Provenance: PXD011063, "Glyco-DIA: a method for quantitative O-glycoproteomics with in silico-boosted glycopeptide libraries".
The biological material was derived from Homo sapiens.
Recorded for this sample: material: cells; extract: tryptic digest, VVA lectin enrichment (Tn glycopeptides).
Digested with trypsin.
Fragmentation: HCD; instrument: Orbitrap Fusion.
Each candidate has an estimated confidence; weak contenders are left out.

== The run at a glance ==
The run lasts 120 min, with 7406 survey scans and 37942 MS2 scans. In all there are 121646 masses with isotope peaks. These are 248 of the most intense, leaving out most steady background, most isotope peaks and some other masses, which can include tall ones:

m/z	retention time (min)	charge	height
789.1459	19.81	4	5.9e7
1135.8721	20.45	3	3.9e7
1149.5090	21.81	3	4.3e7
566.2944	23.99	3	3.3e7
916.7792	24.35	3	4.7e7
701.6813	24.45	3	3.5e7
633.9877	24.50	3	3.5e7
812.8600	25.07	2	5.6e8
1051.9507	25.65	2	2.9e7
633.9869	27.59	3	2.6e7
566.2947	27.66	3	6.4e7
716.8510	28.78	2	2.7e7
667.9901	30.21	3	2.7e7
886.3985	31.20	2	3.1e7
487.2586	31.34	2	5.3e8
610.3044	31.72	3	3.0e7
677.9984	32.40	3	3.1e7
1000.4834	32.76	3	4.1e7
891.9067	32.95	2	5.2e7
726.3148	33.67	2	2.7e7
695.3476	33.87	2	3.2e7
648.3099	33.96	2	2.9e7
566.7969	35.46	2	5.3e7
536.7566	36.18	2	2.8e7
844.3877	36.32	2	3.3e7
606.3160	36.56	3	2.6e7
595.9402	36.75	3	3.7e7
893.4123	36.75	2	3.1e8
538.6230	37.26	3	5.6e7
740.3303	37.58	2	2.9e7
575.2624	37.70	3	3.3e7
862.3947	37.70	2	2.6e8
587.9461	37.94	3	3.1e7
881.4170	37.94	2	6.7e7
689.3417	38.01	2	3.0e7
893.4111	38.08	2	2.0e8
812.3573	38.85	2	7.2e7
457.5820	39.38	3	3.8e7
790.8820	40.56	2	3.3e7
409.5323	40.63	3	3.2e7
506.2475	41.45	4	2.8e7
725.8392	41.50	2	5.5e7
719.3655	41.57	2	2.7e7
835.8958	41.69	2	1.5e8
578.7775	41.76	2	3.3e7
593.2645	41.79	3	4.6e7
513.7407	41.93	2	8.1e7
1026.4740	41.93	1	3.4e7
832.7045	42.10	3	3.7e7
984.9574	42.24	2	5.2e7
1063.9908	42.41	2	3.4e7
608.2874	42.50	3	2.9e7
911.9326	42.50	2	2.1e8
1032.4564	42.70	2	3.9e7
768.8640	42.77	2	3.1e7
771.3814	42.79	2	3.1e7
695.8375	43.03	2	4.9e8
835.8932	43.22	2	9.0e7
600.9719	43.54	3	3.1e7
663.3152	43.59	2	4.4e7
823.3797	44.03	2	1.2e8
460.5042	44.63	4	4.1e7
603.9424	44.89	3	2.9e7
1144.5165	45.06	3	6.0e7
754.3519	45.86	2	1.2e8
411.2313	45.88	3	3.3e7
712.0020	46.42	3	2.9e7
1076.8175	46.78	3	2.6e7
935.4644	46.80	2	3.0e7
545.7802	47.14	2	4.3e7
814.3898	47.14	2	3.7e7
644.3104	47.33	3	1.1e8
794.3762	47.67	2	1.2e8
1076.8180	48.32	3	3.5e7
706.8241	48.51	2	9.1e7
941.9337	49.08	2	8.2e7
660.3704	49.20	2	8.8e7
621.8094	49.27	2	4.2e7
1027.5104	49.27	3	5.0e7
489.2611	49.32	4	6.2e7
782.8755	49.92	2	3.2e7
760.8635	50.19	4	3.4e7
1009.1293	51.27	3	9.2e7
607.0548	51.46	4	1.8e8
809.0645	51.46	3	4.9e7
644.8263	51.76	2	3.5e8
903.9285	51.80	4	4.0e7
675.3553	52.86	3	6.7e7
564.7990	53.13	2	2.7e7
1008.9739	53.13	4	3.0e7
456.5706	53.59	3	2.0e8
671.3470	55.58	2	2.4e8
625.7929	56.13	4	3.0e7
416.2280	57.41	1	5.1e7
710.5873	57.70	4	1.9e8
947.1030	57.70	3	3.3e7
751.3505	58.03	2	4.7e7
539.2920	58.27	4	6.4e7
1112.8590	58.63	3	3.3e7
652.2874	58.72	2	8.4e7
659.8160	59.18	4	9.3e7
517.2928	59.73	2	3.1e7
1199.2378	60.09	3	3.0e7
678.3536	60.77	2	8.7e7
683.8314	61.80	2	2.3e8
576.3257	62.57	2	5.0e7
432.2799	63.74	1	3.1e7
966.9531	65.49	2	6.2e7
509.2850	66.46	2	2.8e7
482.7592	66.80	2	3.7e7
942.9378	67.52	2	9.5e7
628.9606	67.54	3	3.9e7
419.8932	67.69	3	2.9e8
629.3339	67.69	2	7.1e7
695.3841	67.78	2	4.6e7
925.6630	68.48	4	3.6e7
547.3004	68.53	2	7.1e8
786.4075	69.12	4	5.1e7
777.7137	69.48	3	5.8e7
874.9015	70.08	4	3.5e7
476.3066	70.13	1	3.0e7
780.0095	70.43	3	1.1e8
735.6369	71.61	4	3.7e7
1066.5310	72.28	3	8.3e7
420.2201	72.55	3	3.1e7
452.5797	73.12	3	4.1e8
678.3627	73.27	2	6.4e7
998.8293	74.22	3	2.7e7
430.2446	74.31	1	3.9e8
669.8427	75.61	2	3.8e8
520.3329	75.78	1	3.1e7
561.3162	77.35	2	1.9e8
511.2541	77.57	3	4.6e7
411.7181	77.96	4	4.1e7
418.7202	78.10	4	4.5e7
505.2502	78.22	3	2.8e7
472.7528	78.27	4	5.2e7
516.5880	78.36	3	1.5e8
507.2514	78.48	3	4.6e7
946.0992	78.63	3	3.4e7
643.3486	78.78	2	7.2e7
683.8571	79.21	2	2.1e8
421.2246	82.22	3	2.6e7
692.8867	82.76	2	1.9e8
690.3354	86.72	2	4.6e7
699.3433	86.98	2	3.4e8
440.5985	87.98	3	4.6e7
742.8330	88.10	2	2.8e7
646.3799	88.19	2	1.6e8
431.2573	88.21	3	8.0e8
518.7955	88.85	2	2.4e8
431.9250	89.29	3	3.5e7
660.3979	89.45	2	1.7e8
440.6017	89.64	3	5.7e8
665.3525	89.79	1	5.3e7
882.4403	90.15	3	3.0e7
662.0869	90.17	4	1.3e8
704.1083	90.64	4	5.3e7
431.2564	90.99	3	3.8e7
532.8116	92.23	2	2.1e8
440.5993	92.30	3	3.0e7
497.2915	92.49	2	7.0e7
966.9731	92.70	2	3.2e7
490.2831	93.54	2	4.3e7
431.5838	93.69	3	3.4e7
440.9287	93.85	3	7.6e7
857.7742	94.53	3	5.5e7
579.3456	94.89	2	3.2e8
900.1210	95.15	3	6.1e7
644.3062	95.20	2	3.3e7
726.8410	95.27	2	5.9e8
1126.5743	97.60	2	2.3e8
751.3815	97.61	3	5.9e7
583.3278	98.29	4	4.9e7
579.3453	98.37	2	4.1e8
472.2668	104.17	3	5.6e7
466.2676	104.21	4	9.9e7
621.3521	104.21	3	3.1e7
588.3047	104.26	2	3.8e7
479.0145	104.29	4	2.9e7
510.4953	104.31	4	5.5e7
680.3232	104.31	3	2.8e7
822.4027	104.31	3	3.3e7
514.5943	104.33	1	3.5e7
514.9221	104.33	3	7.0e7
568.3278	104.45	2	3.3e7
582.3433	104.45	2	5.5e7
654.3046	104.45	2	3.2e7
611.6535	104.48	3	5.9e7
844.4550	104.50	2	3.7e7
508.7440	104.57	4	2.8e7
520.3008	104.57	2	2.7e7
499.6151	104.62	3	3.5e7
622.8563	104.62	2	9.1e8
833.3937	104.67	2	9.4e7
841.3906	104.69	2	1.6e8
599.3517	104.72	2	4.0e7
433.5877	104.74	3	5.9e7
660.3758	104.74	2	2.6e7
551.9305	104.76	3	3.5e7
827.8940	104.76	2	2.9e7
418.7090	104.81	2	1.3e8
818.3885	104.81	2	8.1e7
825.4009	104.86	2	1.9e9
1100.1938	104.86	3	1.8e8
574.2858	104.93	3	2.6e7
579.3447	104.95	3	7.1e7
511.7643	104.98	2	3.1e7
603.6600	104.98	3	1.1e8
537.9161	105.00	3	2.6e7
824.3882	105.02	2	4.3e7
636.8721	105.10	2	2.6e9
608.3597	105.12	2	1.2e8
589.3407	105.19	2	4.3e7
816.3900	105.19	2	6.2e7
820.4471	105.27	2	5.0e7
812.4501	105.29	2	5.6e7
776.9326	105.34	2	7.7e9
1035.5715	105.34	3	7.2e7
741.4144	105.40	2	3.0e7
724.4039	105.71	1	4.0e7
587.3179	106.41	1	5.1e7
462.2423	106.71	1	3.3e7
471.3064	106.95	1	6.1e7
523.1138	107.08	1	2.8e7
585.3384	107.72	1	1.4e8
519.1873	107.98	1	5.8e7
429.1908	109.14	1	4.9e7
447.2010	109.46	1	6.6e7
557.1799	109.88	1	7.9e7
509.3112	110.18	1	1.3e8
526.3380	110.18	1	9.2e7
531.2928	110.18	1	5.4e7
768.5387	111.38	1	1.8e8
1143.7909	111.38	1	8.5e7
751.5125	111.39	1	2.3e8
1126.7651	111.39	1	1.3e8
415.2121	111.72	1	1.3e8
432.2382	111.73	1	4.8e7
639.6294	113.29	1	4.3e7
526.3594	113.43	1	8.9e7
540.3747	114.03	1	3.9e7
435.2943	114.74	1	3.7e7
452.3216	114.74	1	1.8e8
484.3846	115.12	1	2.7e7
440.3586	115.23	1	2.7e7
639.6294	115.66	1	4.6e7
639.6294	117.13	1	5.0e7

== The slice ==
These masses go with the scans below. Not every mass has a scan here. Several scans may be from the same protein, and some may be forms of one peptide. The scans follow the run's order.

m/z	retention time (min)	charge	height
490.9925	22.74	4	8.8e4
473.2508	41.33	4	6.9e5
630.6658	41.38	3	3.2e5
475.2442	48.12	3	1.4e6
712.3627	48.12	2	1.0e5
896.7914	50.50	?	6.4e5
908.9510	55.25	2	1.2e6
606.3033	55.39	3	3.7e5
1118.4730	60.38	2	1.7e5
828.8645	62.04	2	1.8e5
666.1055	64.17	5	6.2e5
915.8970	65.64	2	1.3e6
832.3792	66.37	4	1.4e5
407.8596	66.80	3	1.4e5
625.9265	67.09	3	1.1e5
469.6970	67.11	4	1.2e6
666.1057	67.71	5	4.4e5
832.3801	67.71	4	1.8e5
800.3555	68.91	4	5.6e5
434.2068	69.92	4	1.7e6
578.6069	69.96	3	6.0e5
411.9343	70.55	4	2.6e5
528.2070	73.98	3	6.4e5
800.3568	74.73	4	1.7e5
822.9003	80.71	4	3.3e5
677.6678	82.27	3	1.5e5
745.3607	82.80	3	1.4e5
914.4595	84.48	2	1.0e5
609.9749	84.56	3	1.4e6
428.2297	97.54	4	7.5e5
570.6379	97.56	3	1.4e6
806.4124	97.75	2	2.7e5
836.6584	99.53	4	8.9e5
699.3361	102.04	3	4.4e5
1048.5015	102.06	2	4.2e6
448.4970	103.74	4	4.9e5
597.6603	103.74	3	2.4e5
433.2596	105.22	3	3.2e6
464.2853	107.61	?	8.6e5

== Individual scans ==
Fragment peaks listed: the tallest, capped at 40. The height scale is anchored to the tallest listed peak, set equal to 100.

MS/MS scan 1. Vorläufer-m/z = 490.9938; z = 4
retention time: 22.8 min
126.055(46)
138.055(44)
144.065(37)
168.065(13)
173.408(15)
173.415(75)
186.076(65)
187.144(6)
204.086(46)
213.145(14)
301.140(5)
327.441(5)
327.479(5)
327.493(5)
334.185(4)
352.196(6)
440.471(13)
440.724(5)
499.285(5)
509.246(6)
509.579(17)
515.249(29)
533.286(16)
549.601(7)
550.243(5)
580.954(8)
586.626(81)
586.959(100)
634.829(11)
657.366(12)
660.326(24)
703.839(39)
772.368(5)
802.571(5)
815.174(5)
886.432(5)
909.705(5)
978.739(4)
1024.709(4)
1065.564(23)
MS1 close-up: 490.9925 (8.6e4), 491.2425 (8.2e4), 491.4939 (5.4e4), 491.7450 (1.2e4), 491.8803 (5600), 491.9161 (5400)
Proposed peptides: not identified

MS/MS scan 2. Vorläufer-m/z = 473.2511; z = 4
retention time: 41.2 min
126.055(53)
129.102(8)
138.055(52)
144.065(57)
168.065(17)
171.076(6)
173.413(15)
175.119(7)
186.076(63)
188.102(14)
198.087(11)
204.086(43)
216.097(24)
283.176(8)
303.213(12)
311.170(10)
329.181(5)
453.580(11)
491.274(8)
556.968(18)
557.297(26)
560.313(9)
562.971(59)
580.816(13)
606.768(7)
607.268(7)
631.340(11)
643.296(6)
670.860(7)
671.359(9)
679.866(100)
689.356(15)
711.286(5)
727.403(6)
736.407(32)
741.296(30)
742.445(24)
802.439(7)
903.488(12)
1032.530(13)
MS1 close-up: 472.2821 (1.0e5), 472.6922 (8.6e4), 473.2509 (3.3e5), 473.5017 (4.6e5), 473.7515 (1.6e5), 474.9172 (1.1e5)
Proposed peptides:
- NTLPTKETIEQEKR, carrying O-linked sugar of composition HexNAc1 (+203.079 Da) at an undetermined site (strong)
Source protein: Thymosin beta-10 (TMSB10, P63313)
Fragment assignments:
y11++: 679.866
ox HexNAc-H2O: 186.076
Y0+++: 562.971
ox HexNAc fragment: 144.065
ox HexNAc fragment: 138.055
ox HexNAc: 204.086
y12++: 736.407
b2: 216.097
ox HexNAc-2H2O: 168.065
y5: 689.356
a2: 188.102
y9++: 580.816
y8: 1032.530
y2: 303.213
y7: 903.488
y10++: 631.340
b2-H2O: 198.087
y11+++: 453.580
b3-H2O: 311.170
y4: 560.313
y11-H2O++ isotope: 671.359
y12+++: 491.274
y1: 175.119
y6: 802.439
y11-H2O++: 670.860
y12-H2O++: 727.403
b3: 329.181

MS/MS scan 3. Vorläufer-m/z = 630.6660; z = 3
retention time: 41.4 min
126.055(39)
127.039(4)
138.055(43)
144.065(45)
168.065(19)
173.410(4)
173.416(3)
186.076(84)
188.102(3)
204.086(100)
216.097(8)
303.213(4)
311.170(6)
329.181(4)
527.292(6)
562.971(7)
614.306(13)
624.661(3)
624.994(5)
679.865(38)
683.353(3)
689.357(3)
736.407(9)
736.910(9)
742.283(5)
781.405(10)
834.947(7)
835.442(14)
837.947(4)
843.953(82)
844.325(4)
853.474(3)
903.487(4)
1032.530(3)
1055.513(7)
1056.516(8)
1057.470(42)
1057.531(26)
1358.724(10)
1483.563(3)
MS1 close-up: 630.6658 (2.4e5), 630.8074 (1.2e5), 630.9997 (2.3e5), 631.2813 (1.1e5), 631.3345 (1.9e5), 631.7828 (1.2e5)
Proposed peptides:
- NTLPTKETIEQEKR, carrying O-linked sugar of composition HexNAc1 (+203.079 Da) at an undetermined site (strong)
Source protein: Thymosin beta-10 (TMSB10, P63313)
Fragment assignments:
ox HexNAc: 204.086
ox HexNAc-H2O: 186.076
Y0++: 843.953
ox HexNAc fragment: 144.065
ox HexNAc fragment: 138.055
y11++: 679.865
ox HexNAc-2H2O: 168.065
y11: 1358.724
y12++ isotope: 736.910
y12++: 736.407
b2: 216.097
Y0+++: 562.971
b3-H2O: 311.170
y2: 303.213
b3: 329.181
y7: 903.487
y5: 689.357
a2: 188.102
y8: 1032.530

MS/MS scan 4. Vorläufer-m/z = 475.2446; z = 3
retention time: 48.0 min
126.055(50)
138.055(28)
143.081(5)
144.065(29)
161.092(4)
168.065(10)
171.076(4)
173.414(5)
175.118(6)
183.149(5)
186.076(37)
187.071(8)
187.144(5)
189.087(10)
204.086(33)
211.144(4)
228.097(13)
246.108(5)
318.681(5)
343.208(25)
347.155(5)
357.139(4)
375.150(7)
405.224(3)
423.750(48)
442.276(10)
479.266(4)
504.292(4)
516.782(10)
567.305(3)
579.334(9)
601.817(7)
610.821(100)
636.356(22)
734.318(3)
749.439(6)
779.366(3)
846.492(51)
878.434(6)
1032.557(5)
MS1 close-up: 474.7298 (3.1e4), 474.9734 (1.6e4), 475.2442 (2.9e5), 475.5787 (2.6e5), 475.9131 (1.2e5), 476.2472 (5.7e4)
Proposed peptides:
- STGEPLGHVPAR with O-linked sugar of composition HexNAc1 (+203.079 Da); the site is not settled (strong)
Source protein: Lipoma-preferred partner (LPP, Q93052)
Fragment assignments:
Y0++: 610.821
y8: 846.492
y8++: 423.750
ox HexNAc-H2O: 186.076
ox HexNAc: 204.086
ox HexNAc fragment: 144.065
ox HexNAc fragment: 138.055
y3: 343.208
y6: 636.356
b3-H2O: 228.097
b2: 189.087
ox HexNAc-2H2O: 168.065
y4: 442.276
y10++: 516.782
y5: 579.334
GE internal: 187.071
b4: 375.150
b9: 878.434
y7: 749.439
y1: 175.118
y10: 1032.557
PL-CO internal: 183.149
a4: 347.155
b3: 246.108
y6++: 318.681
a2: 161.092
y9-H2O++: 479.266
b2-H2O: 171.076
b4-H2O: 357.139
PLGHV internal: 504.292
PL internal: 211.144
PLGH internal: 405.224
b8: 779.366
y11++: 567.305

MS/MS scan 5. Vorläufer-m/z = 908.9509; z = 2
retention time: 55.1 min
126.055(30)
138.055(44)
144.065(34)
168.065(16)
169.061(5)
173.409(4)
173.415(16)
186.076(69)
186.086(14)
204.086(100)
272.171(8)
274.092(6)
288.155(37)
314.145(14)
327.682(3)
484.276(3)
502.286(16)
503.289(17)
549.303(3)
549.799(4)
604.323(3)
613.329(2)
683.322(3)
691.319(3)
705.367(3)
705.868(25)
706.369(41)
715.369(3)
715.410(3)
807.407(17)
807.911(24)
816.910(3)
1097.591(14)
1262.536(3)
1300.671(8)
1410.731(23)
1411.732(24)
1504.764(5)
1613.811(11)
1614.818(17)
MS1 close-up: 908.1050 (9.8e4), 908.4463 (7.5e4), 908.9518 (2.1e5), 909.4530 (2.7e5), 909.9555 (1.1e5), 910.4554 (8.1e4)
Proposed peptides: unknown

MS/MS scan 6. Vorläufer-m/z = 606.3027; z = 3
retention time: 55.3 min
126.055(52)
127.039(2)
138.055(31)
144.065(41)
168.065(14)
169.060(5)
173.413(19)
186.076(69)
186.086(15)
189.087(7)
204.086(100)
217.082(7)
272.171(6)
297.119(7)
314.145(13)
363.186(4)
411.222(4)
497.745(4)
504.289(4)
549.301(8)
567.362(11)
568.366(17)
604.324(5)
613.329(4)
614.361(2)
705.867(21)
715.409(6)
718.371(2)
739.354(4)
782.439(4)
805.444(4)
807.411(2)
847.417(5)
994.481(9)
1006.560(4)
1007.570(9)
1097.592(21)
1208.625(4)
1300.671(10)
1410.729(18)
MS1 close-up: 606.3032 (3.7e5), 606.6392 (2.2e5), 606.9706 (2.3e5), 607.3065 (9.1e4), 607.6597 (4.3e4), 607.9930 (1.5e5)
Proposed peptides: unassigned

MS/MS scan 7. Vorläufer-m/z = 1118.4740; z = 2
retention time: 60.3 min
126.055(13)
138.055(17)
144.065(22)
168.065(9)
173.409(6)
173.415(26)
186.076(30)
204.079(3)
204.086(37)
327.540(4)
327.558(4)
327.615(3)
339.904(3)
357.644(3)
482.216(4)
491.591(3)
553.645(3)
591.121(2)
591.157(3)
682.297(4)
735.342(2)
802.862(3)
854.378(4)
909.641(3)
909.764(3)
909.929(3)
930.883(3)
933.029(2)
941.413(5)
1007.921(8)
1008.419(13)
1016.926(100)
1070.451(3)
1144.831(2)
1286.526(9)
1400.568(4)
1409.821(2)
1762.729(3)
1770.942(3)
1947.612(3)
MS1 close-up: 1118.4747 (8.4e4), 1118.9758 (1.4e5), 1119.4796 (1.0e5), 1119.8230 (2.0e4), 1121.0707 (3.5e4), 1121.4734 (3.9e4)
Proposed peptides:
- ATGTSSGANSEESTAAEFC[Carbamidomethyl]R with O-linked sugar of composition HexNAc1 (+203.079 Da); the site is not settled (strong)
Source protein: Stromal interaction molecule 1 (STIM1, Q13586)
Fragment assignments:
Y0++: 1016.926
ox HexNAc: 204.086
ox HexNAc-H2O: 186.076
ox HexNAc fragment: 144.065
ox HexNAc fragment: 138.055
y11: 1286.526
ox HexNAc-2H2O: 168.065
y8: 941.413
y5: 682.297
y12: 1400.568
y7: 854.378
y3: 482.216
y9: 1070.451
y18++: 930.883

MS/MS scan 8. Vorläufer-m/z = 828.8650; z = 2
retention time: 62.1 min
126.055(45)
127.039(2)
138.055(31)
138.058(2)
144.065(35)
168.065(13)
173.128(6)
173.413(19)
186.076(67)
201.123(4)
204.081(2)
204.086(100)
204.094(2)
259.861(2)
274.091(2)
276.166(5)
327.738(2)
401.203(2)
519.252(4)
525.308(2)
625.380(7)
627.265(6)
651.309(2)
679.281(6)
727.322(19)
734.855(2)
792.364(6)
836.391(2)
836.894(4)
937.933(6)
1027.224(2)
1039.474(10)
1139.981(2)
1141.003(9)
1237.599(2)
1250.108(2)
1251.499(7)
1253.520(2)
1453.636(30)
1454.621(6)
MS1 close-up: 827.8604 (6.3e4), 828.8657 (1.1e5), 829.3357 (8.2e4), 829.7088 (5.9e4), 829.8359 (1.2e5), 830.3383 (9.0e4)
Proposed peptides:
- TVTDNMLC[Carbamidomethyl]AGDTR with O-linked sugar of composition HexNAc1 (+203.079 Da) (unlocalised) (strong)
Source protein: Tissue-type plasminogen activator (PLAT, P00750)
Fragment assignments:
ox HexNAc: 204.086
ox HexNAc-H2O: 186.076
ox HexNAc fragment: 144.065
ox HexNAc fragment: 138.055
Y0: 1453.636
Y0++: 727.322
ox HexNAc-2H2O: 168.065
y11++: 627.265
a2: 173.128
y6: 679.281
y7: 792.364
y2: 276.166
y5: 519.252
b2: 201.123
y11: 1253.520

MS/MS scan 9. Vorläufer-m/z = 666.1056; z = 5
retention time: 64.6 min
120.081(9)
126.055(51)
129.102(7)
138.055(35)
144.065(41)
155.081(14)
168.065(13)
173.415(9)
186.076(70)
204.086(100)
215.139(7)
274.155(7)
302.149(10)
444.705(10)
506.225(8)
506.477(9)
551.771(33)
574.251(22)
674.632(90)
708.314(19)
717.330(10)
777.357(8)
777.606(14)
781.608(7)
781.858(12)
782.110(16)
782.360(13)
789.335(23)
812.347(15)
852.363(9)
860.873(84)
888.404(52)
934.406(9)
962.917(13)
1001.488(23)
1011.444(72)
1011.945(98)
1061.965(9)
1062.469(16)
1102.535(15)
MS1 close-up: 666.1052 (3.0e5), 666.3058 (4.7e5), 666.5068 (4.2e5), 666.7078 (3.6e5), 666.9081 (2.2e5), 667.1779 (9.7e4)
Proposed peptides: not identified

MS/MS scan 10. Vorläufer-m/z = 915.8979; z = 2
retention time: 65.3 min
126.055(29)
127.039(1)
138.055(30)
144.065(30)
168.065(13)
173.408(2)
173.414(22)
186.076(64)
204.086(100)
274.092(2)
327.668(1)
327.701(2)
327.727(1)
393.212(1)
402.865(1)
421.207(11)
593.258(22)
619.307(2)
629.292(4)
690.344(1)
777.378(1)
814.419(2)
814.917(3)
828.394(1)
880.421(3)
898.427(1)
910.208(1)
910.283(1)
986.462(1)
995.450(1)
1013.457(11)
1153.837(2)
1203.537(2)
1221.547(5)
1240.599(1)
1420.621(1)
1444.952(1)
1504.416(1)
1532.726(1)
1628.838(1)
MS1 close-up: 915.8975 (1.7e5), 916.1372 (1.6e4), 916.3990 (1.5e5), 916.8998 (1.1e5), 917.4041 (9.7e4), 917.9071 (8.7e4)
Proposed peptides: none found

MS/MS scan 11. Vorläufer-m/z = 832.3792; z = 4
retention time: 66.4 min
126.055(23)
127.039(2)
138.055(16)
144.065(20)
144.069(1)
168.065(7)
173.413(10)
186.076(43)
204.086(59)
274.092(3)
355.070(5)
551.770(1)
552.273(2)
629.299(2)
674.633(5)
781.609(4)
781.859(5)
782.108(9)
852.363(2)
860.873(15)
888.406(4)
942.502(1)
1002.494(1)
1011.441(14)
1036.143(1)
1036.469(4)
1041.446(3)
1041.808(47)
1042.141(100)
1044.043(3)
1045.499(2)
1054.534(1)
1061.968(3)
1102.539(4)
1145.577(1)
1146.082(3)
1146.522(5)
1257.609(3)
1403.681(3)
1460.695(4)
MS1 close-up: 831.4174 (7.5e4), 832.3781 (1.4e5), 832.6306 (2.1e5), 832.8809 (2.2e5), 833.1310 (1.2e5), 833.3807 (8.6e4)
Proposed peptides: no confident match

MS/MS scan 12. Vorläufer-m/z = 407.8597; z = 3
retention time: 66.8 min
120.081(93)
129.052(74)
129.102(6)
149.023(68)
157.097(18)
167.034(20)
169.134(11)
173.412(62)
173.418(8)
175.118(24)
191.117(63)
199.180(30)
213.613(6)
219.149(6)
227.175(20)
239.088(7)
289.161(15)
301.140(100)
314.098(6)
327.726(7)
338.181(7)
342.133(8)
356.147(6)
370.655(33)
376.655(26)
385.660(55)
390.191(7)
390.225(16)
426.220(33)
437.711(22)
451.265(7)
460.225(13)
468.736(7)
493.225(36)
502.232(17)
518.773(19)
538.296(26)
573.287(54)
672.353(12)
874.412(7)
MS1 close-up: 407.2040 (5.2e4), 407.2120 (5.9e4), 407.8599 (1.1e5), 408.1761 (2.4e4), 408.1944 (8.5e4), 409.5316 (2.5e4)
Proposed peptides:
- AFESDVFHNR (very strong)
Source protein: TRAF-type zinc finger domain-containing protein 1 (TRAFD1, O14545)
Fragment assignments:
imm. F: 120.081
a2: 191.117
y4: 573.287
y8-H2O++: 493.225
y3: 426.220
y1: 175.118
y7++: 437.711
y8++: 502.232
y2: 289.161
y5: 672.353
y7: 874.412
y3++: 213.613

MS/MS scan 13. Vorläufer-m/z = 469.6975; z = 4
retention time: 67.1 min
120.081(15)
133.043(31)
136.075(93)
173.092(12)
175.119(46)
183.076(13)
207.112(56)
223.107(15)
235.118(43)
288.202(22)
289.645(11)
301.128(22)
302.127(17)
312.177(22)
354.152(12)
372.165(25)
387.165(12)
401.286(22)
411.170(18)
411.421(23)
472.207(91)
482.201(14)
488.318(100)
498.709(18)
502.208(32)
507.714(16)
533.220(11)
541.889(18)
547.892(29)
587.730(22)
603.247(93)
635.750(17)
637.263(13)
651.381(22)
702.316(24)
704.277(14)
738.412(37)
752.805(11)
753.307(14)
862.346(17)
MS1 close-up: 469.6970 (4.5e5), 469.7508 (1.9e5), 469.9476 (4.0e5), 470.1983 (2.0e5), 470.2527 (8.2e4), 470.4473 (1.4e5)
Proposed peptides:
- AYHPHC[Carbamidomethyl]FTC[Carbamidomethyl]VMC[Carbamidomethyl]HR (very strong)
Source protein: Lipoma-preferred partner (LPP, Q93052)
Fragment assignments:
imm. Y: 136.075
y4: 603.247
y3: 472.207
a2: 207.112
y1: 175.119
HP internal: 235.118
y11+++: 502.208
imm. C(cam): 133.043
y12+++: 547.892
b3: 372.165
y5: 702.316
y12++++ isotope: 411.421
b9++: 587.730
y2: 312.177
YH internal: 301.128
b8-H2O++: 498.709
y12++++: 411.170
y6: 862.346
y4++: 302.127
y9++: 635.750
b8++: 507.714
imm. F: 120.081
y10++: 704.277
y11++ isotope: 753.307
y7++: 482.201
b10++: 637.263
b3-H2O: 354.152
y11++: 752.805

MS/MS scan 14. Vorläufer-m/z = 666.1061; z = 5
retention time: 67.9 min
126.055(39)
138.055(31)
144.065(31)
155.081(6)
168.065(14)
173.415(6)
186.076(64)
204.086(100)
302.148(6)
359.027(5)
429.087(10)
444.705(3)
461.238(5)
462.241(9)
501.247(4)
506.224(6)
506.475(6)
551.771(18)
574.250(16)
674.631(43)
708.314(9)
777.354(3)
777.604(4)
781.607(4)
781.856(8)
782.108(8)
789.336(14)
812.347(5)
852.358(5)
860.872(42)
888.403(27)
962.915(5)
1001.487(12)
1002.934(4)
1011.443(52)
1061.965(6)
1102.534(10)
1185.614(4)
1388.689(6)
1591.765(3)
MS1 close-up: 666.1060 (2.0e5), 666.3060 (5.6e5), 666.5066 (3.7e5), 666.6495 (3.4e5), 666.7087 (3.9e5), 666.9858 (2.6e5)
Proposed peptides: no reliable match

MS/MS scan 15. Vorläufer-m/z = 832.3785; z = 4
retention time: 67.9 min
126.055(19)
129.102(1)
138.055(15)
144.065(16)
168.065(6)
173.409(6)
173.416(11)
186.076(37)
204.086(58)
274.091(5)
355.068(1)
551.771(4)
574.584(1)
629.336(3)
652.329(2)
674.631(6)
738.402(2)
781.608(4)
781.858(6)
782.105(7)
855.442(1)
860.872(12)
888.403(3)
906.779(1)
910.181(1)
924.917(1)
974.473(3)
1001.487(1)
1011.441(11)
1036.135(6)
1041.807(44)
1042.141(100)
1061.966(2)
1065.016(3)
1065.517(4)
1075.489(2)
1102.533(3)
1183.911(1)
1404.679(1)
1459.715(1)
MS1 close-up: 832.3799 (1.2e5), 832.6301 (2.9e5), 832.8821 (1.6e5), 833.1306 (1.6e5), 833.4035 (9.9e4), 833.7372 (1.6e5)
Proposed peptides: unassigned

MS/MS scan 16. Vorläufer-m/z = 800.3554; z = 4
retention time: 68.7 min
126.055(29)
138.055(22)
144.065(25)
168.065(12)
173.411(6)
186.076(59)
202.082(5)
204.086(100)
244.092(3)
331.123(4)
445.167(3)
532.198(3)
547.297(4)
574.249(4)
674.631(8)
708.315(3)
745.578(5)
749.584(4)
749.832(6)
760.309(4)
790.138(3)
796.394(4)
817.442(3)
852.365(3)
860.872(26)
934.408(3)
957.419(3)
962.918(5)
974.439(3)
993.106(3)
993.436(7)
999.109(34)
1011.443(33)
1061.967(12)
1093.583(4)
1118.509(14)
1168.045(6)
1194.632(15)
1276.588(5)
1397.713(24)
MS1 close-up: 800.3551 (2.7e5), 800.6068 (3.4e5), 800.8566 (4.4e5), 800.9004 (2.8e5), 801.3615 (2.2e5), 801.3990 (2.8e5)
Proposed peptides:
- SNENSEVITPGFPPNHDQGEQYEHNR with O-linked sugar of composition HexNAc1 (+203.079 Da); the site is not settled (strong)
Source protein: Zinc transporter ZIP10 (SLC39A10, Q9ULF5)
Fragment assignments:
ox HexNAc: 204.086
ox HexNAc-H2O: 186.076
Y0+++: 999.109
y17++: 1011.443
y14++: 860.872
ox HexNAc fragment: 144.065
ox HexNAc fragment: 138.055
y19++: 1118.509
y18++: 1061.967
ox HexNAc-2H2O: 168.065
y17+++: 674.631
Y0++++ isotope: 749.832
y20++: 1168.045
y16++: 962.918
b2: 202.082
y14+++: 574.249
b3: 331.123
Y0++++: 749.584
b7: 760.309
b9: 974.439
b4: 445.167
y18+++: 708.315
y14-NH3++: 852.365
y15++: 934.408
b9-NH3: 957.419
b5: 532.198
NE internal: 244.092

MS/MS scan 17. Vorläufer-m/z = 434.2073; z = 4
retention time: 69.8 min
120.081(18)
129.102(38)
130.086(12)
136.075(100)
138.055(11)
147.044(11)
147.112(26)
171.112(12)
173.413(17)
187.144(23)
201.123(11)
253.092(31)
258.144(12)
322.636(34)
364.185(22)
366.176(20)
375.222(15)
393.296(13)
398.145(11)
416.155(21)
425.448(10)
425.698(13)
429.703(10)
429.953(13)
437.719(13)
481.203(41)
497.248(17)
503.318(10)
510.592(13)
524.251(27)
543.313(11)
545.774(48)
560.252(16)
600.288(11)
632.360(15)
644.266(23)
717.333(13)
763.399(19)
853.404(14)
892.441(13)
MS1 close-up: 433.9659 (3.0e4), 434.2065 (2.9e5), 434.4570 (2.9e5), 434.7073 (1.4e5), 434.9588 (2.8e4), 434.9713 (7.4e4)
Proposed peptides:
- YDHLDPTEMEKVEK (very strong)
Source protein: Heat shock 70 kDa protein 4L (HSPA4L, O95757)
Fragment assignments:
imm. Y: 136.075
y9++: 545.774
DHLD internal: 481.203
y1-H2O: 129.102
b5++: 322.636
DH internal: 253.092
y13+++: 524.251
y1: 147.112
b5: 644.266
y9+++: 364.185
b3: 416.155
DHL internal: 366.176
y6: 763.399
y8++: 497.248
y5: 632.360
y3: 375.222
y7: 892.441
y7-H2O++: 437.719
parent-NH3++++: 429.953
y2-H2O: 258.144
y1-NH3: 130.086
b3-H2O: 398.145
y4: 503.318
parent-H2O++++: 429.703

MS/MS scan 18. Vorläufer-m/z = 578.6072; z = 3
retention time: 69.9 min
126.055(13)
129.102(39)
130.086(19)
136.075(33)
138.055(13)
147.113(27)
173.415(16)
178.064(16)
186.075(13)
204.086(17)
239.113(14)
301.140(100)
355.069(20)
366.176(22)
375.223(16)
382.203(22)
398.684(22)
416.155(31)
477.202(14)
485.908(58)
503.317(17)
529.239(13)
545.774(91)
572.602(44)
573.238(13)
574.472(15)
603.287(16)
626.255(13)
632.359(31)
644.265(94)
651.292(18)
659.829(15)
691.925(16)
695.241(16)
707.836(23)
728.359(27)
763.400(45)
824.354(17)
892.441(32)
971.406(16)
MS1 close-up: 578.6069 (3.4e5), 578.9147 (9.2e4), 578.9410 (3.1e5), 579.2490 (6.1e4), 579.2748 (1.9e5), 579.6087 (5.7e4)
Same neutral mass as scan 17, in a different charge state and at about the same time. The peaks in common include scan 17's b5, y1, y3, y4, y5, y6, y7 and y9++.
Proposed peptides:
- YDHLDPTEMEKVEK (very strong)
Source protein: Heat shock 70 kDa protein 4L (HSPA4L, O95757)
Fragment assignments:
b5: 644.265
y9++: 545.774
y12+++: 485.908
y6: 763.400
parent-H2O+++: 572.602
y1-H2O: 129.102
imm. Y: 136.075
y7: 892.441
b3: 416.155
y5: 632.359
y12++: 728.359
y1: 147.113
DHL internal: 366.176
y6++: 382.203
y1-NH3: 130.086
y4: 503.317
b7-H2O: 824.354
b8: 971.406
y3: 375.223
y10++: 603.287
y11++: 659.829
b8-H2O++: 477.202
b4: 529.239
b5-H2O: 626.255

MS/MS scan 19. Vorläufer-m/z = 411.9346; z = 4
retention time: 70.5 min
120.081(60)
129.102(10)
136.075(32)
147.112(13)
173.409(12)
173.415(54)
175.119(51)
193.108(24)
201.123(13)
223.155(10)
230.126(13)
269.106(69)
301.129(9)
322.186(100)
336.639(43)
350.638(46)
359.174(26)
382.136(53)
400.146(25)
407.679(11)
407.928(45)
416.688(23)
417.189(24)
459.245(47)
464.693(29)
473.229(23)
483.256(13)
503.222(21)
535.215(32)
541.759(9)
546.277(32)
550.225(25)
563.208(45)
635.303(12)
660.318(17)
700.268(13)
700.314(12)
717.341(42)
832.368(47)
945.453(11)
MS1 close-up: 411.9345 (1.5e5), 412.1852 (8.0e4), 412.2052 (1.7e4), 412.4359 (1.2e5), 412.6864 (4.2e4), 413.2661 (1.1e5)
Proposed peptides:
- HMMYHLDGNSHFR (very strong)
Source protein: Zinc finger protein 644 (ZNF644, Q9H582)
Fragment assignments:
y2: 322.186
b2: 269.106
imm. F: 120.081
b3-H2O: 382.136
y1: 175.119
y3: 459.245
y7: 832.368
b5++: 350.638
b4: 563.208
y6: 717.341
a4: 535.215
y4: 546.277
imm. Y: 136.075
b7++: 464.693
y6++: 359.174
b9++: 550.225
b3: 400.146
y7++ isotope: 417.189
y8++: 473.229
y7++: 416.688
y12+++: 503.222
y5: 660.318
y3++: 230.126
b5: 700.268
y6-NH3: 700.314
parent-NH3++++: 407.679
y8: 945.453
YH internal: 301.129
y9++: 541.759

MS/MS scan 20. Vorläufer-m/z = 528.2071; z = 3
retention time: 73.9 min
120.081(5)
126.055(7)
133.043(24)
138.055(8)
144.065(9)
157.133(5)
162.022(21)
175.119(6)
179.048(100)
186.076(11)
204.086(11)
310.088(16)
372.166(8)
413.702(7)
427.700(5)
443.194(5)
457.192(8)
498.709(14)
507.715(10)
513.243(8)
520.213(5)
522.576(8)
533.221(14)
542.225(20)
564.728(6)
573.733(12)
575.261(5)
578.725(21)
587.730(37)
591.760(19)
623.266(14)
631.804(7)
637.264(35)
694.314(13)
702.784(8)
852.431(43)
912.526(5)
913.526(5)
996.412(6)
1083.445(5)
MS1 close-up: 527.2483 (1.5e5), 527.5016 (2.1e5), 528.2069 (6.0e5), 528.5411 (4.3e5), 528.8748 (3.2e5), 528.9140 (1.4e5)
Against scan 13, the neutral mass is about 293.16 Da lighter. Shared peaks include scan 13's b3, b8++, b9++ and b10++. Moved by the same mass: that scan's y3 to 179.048 (y1 here), y4 to 310.088 (y2 here).
Proposed peptides:
- AYHPHC[Carbamidomethyl]FTC[Carbamidomethyl]VMC[Carbamidomethyl] (very strong)
Source protein: Lipoma-preferred partner (LPP, Q93052)
Fragment assignments:
y1: 179.048
b9++: 587.730
b10++: 637.264
imm. C(cam): 133.043
b9-H2O++: 578.725
y2: 310.088
b8-H2O++: 498.709
b8++: 507.715
b3: 372.166
b11++: 702.784
b7++: 457.192
b8-H2O: 996.412
imm. F: 120.081

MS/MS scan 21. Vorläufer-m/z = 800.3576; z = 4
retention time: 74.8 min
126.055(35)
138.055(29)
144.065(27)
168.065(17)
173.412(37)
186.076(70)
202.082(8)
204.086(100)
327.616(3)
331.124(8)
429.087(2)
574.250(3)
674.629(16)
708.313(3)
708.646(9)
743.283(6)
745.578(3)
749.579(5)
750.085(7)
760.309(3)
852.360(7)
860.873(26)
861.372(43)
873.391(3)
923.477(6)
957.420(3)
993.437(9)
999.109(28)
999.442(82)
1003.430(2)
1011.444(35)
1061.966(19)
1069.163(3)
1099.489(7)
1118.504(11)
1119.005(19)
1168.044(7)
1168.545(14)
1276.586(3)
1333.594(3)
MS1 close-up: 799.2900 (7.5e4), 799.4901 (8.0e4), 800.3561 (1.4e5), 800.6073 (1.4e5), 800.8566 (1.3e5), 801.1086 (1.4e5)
Proposed peptides: no reliable match

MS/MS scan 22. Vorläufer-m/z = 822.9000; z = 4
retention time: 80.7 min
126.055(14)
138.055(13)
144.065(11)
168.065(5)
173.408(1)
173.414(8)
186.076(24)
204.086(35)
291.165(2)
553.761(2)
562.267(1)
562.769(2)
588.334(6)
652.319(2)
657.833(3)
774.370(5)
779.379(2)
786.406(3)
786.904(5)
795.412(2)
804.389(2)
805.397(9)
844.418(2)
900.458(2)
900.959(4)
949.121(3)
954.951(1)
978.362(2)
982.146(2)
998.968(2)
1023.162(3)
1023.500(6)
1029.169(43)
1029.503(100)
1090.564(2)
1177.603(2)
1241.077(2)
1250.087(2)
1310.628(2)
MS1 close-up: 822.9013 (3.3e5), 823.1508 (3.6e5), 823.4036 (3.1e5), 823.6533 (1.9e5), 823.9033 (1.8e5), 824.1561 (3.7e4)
Proposed peptides: no confident match

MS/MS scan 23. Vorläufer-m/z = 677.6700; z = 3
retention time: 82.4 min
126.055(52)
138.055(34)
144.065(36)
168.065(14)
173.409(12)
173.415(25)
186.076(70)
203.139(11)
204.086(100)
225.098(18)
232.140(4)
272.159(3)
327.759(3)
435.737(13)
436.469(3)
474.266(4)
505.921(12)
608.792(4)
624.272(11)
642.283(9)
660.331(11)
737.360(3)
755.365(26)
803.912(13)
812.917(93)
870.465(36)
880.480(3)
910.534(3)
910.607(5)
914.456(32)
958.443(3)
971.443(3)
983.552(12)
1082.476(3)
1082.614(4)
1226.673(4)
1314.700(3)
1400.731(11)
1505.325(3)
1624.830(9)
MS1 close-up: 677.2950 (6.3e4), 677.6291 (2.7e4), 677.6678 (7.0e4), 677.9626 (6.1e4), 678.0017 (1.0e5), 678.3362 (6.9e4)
Proposed peptides:
- SHSSGSVLPLGELEGR with O-linked sugar of composition HexNAc2 (+406.159 Da) (unlocalised) (strong)
Source protein: Macrophage colony-stimulating factor 1 (CSF1, P09603)
Fragment assignments:
ox HexNAc: 204.086
Y0++: 812.917
ox HexNAc-H2O: 186.076
ox HexNAc fragment: 144.065
y8: 870.465
ox HexNAc fragment: 138.055
Y1++: 914.456
b8: 755.365
b2: 225.098
ox HexNAc-2H2O: 168.065
y8++: 435.737
y9: 983.552
y6: 660.331
b7-H2O: 624.272
y14: 1400.731
Y0: 1624.830
b7: 642.283
y10: 1082.614
y12: 1226.673
y2: 232.140
y4: 474.266
b8-H2O: 737.360

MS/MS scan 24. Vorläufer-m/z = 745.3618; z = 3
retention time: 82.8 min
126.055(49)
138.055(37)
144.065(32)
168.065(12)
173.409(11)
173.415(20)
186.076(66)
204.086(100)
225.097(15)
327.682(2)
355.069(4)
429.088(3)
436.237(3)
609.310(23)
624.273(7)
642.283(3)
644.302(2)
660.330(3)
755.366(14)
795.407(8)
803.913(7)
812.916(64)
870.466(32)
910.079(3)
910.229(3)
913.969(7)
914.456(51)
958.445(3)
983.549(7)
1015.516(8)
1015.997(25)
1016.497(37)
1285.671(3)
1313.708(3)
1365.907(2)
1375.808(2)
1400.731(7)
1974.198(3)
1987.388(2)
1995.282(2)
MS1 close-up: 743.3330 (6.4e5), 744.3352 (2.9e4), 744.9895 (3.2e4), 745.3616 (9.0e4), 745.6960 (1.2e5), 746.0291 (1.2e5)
Proposed peptides: unknown

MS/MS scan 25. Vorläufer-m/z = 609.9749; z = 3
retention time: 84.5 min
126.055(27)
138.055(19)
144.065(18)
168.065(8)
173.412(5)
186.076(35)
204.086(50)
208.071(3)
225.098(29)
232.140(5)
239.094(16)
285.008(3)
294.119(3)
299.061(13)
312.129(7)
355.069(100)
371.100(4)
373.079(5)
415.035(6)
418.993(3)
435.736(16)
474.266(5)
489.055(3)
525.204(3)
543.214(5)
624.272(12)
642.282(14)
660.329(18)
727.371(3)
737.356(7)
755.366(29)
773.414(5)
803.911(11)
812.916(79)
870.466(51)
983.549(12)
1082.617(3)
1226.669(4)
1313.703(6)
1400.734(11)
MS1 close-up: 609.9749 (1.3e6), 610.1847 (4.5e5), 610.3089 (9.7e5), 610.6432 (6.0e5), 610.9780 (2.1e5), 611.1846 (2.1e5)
Proposed peptides:
- SHSSGSVLPLGELEGR with O-linked sugar of composition HexNAc1 (+203.079 Da) (unlocalised) (strong)
Source protein: Macrophage colony-stimulating factor 1 (CSF1, P09603)
Fragment assignments:
Y0++: 812.916
y8: 870.466
ox HexNAc: 204.086
ox HexNAc-H2O: 186.076
b8: 755.366
b2: 225.098
ox HexNAc fragment: 138.055
y6: 660.329
ox HexNAc fragment: 144.065
y8++: 435.736
b7: 642.282
y9: 983.549
b7-H2O: 624.272
y14: 1400.734
ox HexNAc-2H2O: 168.065
b3: 312.129
b8-H2O: 737.356
y13: 1313.703
y2: 232.140
y7: 773.414
b6: 543.214
y4: 474.266
y12: 1226.669
y10: 1082.617
a8: 727.371
b3-H2O: 294.119
b6-H2O: 525.204

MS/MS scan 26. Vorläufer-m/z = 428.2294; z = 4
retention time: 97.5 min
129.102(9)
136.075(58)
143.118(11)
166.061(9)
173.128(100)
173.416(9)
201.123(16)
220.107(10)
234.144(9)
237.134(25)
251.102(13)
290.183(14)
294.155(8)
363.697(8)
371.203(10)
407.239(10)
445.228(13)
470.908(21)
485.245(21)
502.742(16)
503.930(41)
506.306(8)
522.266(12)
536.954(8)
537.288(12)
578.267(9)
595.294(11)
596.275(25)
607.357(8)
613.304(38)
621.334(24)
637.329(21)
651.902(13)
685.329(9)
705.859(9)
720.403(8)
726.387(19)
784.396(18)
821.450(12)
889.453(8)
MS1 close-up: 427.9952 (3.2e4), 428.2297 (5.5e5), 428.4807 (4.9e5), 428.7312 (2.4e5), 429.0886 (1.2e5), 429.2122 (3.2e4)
Proposed peptides:
- TVVHGLVDYIQNHSK (very strong)
Source protein: Roquin-1 (RC3H1, Q5TC82)
Fragment assignments:
a2: 173.128
imm. Y: 136.075
y13+++: 503.930
y5: 613.304
VH internal: 237.134
y5-NH3: 596.275
y12+++: 470.908
y11++: 637.329
y4: 485.245
y6: 726.387
y8++: 502.742
b2: 201.123
y7++: 445.228
y14+++ isotope: 537.288
b8: 821.450
y5-H2O: 595.294
VHGL internal: 407.239
y3: 371.203
y2: 234.144
y1-H2O: 129.102
y12++: 705.859
y14+++: 536.954
VHG internal: 294.155
b6: 607.357
y6++: 363.697
y7: 889.453

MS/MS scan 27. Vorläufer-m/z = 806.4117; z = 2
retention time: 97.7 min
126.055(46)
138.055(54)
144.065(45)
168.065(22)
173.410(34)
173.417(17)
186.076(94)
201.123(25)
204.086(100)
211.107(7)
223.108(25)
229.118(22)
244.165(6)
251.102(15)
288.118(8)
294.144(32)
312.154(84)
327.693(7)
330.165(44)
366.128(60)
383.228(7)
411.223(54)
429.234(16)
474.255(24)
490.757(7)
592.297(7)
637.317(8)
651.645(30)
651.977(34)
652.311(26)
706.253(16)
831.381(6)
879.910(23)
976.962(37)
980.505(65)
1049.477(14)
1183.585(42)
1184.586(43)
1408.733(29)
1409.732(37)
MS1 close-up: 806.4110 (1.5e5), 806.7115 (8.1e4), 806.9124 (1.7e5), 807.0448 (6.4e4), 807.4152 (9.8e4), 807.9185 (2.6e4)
Proposed peptides:
- EVTVPVFYPTEK with O-linked sugar of composition HexNAc1 (+203.079 Da); the site is not settled (strong)
Source protein: Cell surface glycoprotein MUC18 (MCAM, P43121)
Fragment assignments:
ox HexNAc: 204.086
ox HexNAc-H2O: 186.076
b3-H2O: 312.154
y8: 980.505
b4-H2O: 411.223
ox HexNAc fragment: 138.055
ox HexNAc fragment: 144.065
b3: 330.165
Y0 isotope: 1409.732
Y0: 1408.733
a2: 201.123
y4: 474.255
ox HexNAc-2H2O: 168.065
b2: 229.118
b4: 429.234
y5: 637.317
b2-H2O: 211.107
y8++: 490.757

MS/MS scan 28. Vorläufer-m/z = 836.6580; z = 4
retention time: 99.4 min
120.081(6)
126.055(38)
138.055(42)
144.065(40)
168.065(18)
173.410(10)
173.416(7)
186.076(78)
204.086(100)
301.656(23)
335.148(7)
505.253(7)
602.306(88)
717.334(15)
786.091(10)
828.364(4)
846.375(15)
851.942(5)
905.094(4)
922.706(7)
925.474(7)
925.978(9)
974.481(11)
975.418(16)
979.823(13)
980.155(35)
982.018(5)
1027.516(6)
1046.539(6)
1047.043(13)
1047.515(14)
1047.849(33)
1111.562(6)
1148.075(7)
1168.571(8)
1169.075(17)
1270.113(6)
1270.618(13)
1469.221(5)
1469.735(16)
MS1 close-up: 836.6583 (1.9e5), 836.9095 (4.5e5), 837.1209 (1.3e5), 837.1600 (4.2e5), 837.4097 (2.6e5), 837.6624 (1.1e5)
Proposed peptides: unknown

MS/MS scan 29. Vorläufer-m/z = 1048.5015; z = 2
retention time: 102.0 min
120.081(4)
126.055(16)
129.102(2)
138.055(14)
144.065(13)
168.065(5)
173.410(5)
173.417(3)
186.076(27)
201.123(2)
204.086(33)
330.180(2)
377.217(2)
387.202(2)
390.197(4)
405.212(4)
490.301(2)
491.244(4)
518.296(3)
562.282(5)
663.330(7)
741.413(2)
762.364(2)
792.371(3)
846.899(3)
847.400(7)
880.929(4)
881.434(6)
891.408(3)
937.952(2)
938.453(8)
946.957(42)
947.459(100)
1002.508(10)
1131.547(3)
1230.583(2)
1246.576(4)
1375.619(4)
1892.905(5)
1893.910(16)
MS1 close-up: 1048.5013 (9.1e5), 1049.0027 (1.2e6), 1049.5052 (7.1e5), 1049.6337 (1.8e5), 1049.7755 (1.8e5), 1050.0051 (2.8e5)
Proposed peptides:
- LSFGLEDEPLETATKEN and O-linked sugar of composition HexNAc1 (+203.079 Da), position not fixed by the fragments (strong)
Source protein: Erlin-2 (ERLIN2, O94905)
Fragment assignments:
Y0++: 946.957
ox HexNAc: 204.086
ox HexNAc-H2O: 186.076
ox HexNAc fragment: 138.055
ox HexNAc fragment: 144.065
y9: 1002.508
y6: 663.330
b16++ isotope: 881.434
Y0: 1892.905
ox HexNAc-2H2O: 168.065
y5: 562.282
y3: 390.197
y12: 1375.619
y4: 491.244
imm. F: 120.081
b4: 405.212
y11: 1246.576
b16++: 880.929
y7: 792.371
b8: 891.408
y15++: 846.899
y10: 1131.547
b5: 518.296
b11: 1230.583
a5: 490.301
b7: 762.364
b3-H2O: 330.180
b4-H2O: 387.202
a4: 377.217
b2: 201.123

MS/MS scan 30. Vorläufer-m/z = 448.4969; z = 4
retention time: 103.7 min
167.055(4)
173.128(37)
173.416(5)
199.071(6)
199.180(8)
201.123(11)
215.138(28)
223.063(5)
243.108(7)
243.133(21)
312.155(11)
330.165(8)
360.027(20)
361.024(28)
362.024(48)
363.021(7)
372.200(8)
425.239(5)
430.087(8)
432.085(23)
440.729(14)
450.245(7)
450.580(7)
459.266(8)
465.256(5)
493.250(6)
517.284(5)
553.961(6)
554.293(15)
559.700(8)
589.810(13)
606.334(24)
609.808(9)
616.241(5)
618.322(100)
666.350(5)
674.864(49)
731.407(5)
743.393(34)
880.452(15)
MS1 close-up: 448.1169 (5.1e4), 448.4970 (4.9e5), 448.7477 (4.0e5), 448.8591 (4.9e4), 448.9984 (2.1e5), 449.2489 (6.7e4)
Proposed peptides:
- IESLIGANLHHFNLGR (very strong)
Source protein: Integral membrane protein DGCR2/IDD (DGCR2, P98153)
Fragment assignments:
y11++: 618.322
y12++: 674.864
SL-CO internal: 173.128
y6: 743.393
a2: 215.138
y5: 606.334
b2: 243.133
y7: 880.452
y9++: 554.293
y7++: 440.729
y10++: 589.810
SL internal: 201.123
b3-H2O: 312.155
y11-NH3++: 609.808
y4: 459.266
b3: 330.165
y6++: 372.200
y12+++ isotope: 450.580
y12+++: 450.245
GAN internal: 243.108
y12-NH3++: 666.350
b4-H2O: 425.239
y13++: 731.407

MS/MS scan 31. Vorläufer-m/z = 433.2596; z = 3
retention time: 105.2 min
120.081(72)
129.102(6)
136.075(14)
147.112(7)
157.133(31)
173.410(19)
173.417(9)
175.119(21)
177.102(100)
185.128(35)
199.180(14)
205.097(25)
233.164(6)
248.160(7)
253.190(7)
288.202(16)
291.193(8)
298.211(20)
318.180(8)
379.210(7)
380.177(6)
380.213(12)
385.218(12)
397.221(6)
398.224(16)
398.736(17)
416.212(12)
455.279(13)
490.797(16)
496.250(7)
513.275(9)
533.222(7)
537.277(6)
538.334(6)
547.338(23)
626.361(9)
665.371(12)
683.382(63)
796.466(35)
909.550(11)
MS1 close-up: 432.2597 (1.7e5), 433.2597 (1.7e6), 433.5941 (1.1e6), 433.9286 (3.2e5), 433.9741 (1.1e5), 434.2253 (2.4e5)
Proposed peptides:
- GFLALLGLQHTK (very strong)
Source protein: Ras-responsive element-binding protein 1 (RREB1, Q92766)
Fragment assignments:
a2: 177.102
imm. F: 120.081
y6: 683.382
LA internal: 185.128
y7: 796.466
LA-CO internal: 157.133
b2: 205.097
y10++: 547.338
LAL internal: 298.211
y7++: 398.736
y9++: 490.797
y8++: 455.279
y6-H2O: 665.371
y3: 385.218
y8: 909.550
y4: 513.275
y5: 626.361
b3: 318.180
y1: 147.112
y4-NH3: 496.250
LQH internal: 379.210
y2: 248.160
y1-H2O: 129.102
y10-H2O++: 538.334

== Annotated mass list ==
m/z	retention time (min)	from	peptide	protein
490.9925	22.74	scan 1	unknown	-
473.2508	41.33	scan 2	NTLPTKETIEQEKR with O-linked sugar of composition HexNAc1 (+203.079 Da); the site is not settled	TMSB10
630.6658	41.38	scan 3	NTLPTKETIEQEKR with O-linked sugar of composition HexNAc1 (+203.079 Da); the site is not settled	TMSB10
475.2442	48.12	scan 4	STGEPLGHVPAR, carrying O-linked sugar of composition HexNAc1 (+203.079 Da) at an undetermined site	LPP
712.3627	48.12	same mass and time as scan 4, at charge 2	STGEPLGHVPAR with O-linked sugar of composition HexNAc1 (+203.079 Da) (unlocalised)	LPP
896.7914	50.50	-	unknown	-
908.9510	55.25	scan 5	unknown	-
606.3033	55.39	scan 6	unknown	-
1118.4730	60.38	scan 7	ATGTSSGANSEESTAAEFC[Carbamidomethyl]R + O-linked sugar of composition HexNAc1 (+203.079 Da) (site open)	STIM1
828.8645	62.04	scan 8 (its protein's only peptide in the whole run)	TVTDNMLC[Carbamidomethyl]AGDTR + O-linked sugar of composition HexNAc1 (+203.079 Da) (site open)	PLAT (rests on one peptide)
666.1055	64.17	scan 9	unknown	-
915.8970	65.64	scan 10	unknown	-
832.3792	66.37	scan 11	unknown	-
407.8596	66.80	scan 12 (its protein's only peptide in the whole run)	AFESDVFHNR	TRAFD1 (rests on one peptide)
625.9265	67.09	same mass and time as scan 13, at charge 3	AYHPHC[Carbamidomethyl]FTC[Carbamidomethyl]VMC[Carbamidomethyl]HR	LPP
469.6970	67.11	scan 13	AYHPHC[Carbamidomethyl]FTC[Carbamidomethyl]VMC[Carbamidomethyl]HR	LPP
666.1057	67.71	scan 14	unknown	-
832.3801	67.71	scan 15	unknown	-
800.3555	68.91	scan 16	SNENSEVITPGFPPNHDQGEQYEHNR, carrying O-linked sugar of composition HexNAc1 (+203.079 Da) at an undetermined site	SLC39A10
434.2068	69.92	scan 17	YDHLDPTEMEKVEK	HSPA4L
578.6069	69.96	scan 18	YDHLDPTEMEKVEK	HSPA4L
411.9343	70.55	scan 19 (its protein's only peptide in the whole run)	HMMYHLDGNSHFR	ZNF644 (rests on one peptide)
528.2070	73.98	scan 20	AYHPHC[Carbamidomethyl]FTC[Carbamidomethyl]VMC[Carbamidomethyl]	LPP
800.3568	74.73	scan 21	unknown	-
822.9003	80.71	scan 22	unknown	-
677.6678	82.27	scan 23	SHSSGSVLPLGELEGR + O-linked sugar of composition HexNAc2 (+406.159 Da) (site open)	CSF1
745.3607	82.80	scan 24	unknown	-
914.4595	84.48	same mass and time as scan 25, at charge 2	SHSSGSVLPLGELEGR with O-linked sugar of composition HexNAc1 (+203.079 Da) (unlocalised)	CSF1
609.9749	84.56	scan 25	SHSSGSVLPLGELEGR with O-linked sugar of composition HexNAc1 (+203.079 Da) (unlocalised)	CSF1
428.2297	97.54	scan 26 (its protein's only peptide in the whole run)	TVVHGLVDYIQNHSK	RC3H1 (rests on one peptide)
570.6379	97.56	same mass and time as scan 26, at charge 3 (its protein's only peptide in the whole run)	TVVHGLVDYIQNHSK	RC3H1 (rests on one peptide)
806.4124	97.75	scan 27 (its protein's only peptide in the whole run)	EVTVPVFYPTEK, carrying O-linked sugar of composition HexNAc1 (+203.079 Da) at an undetermined site	MCAM (rests on one peptide)
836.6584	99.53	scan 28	unknown	-
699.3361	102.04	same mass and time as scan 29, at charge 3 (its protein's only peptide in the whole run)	LSFGLEDEPLETATKEN with O-linked sugar of composition HexNAc1 (+203.079 Da); the site is not settled	ERLIN2 (rests on one peptide)
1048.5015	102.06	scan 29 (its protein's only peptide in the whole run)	LSFGLEDEPLETATKEN plus O-linked sugar of composition HexNAc1 (+203.079 Da), site not determined	ERLIN2 (rests on one peptide)
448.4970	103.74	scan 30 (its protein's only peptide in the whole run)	IESLIGANLHHFNLGR	DGCR2 (rests on one peptide)
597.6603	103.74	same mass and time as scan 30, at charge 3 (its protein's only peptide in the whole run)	IESLIGANLHHFNLGR	DGCR2 (rests on one peptide)
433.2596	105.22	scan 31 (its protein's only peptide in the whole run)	GFLALLGLQHTK	RREB1 (rests on one peptide)
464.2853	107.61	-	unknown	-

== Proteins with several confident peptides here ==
- Scans 4, 13 and 20: 3 peptides of Lipoma-preferred partner (LPP, Q93052). These scans cover residues 11-22 and 494-507 of its 612 residues.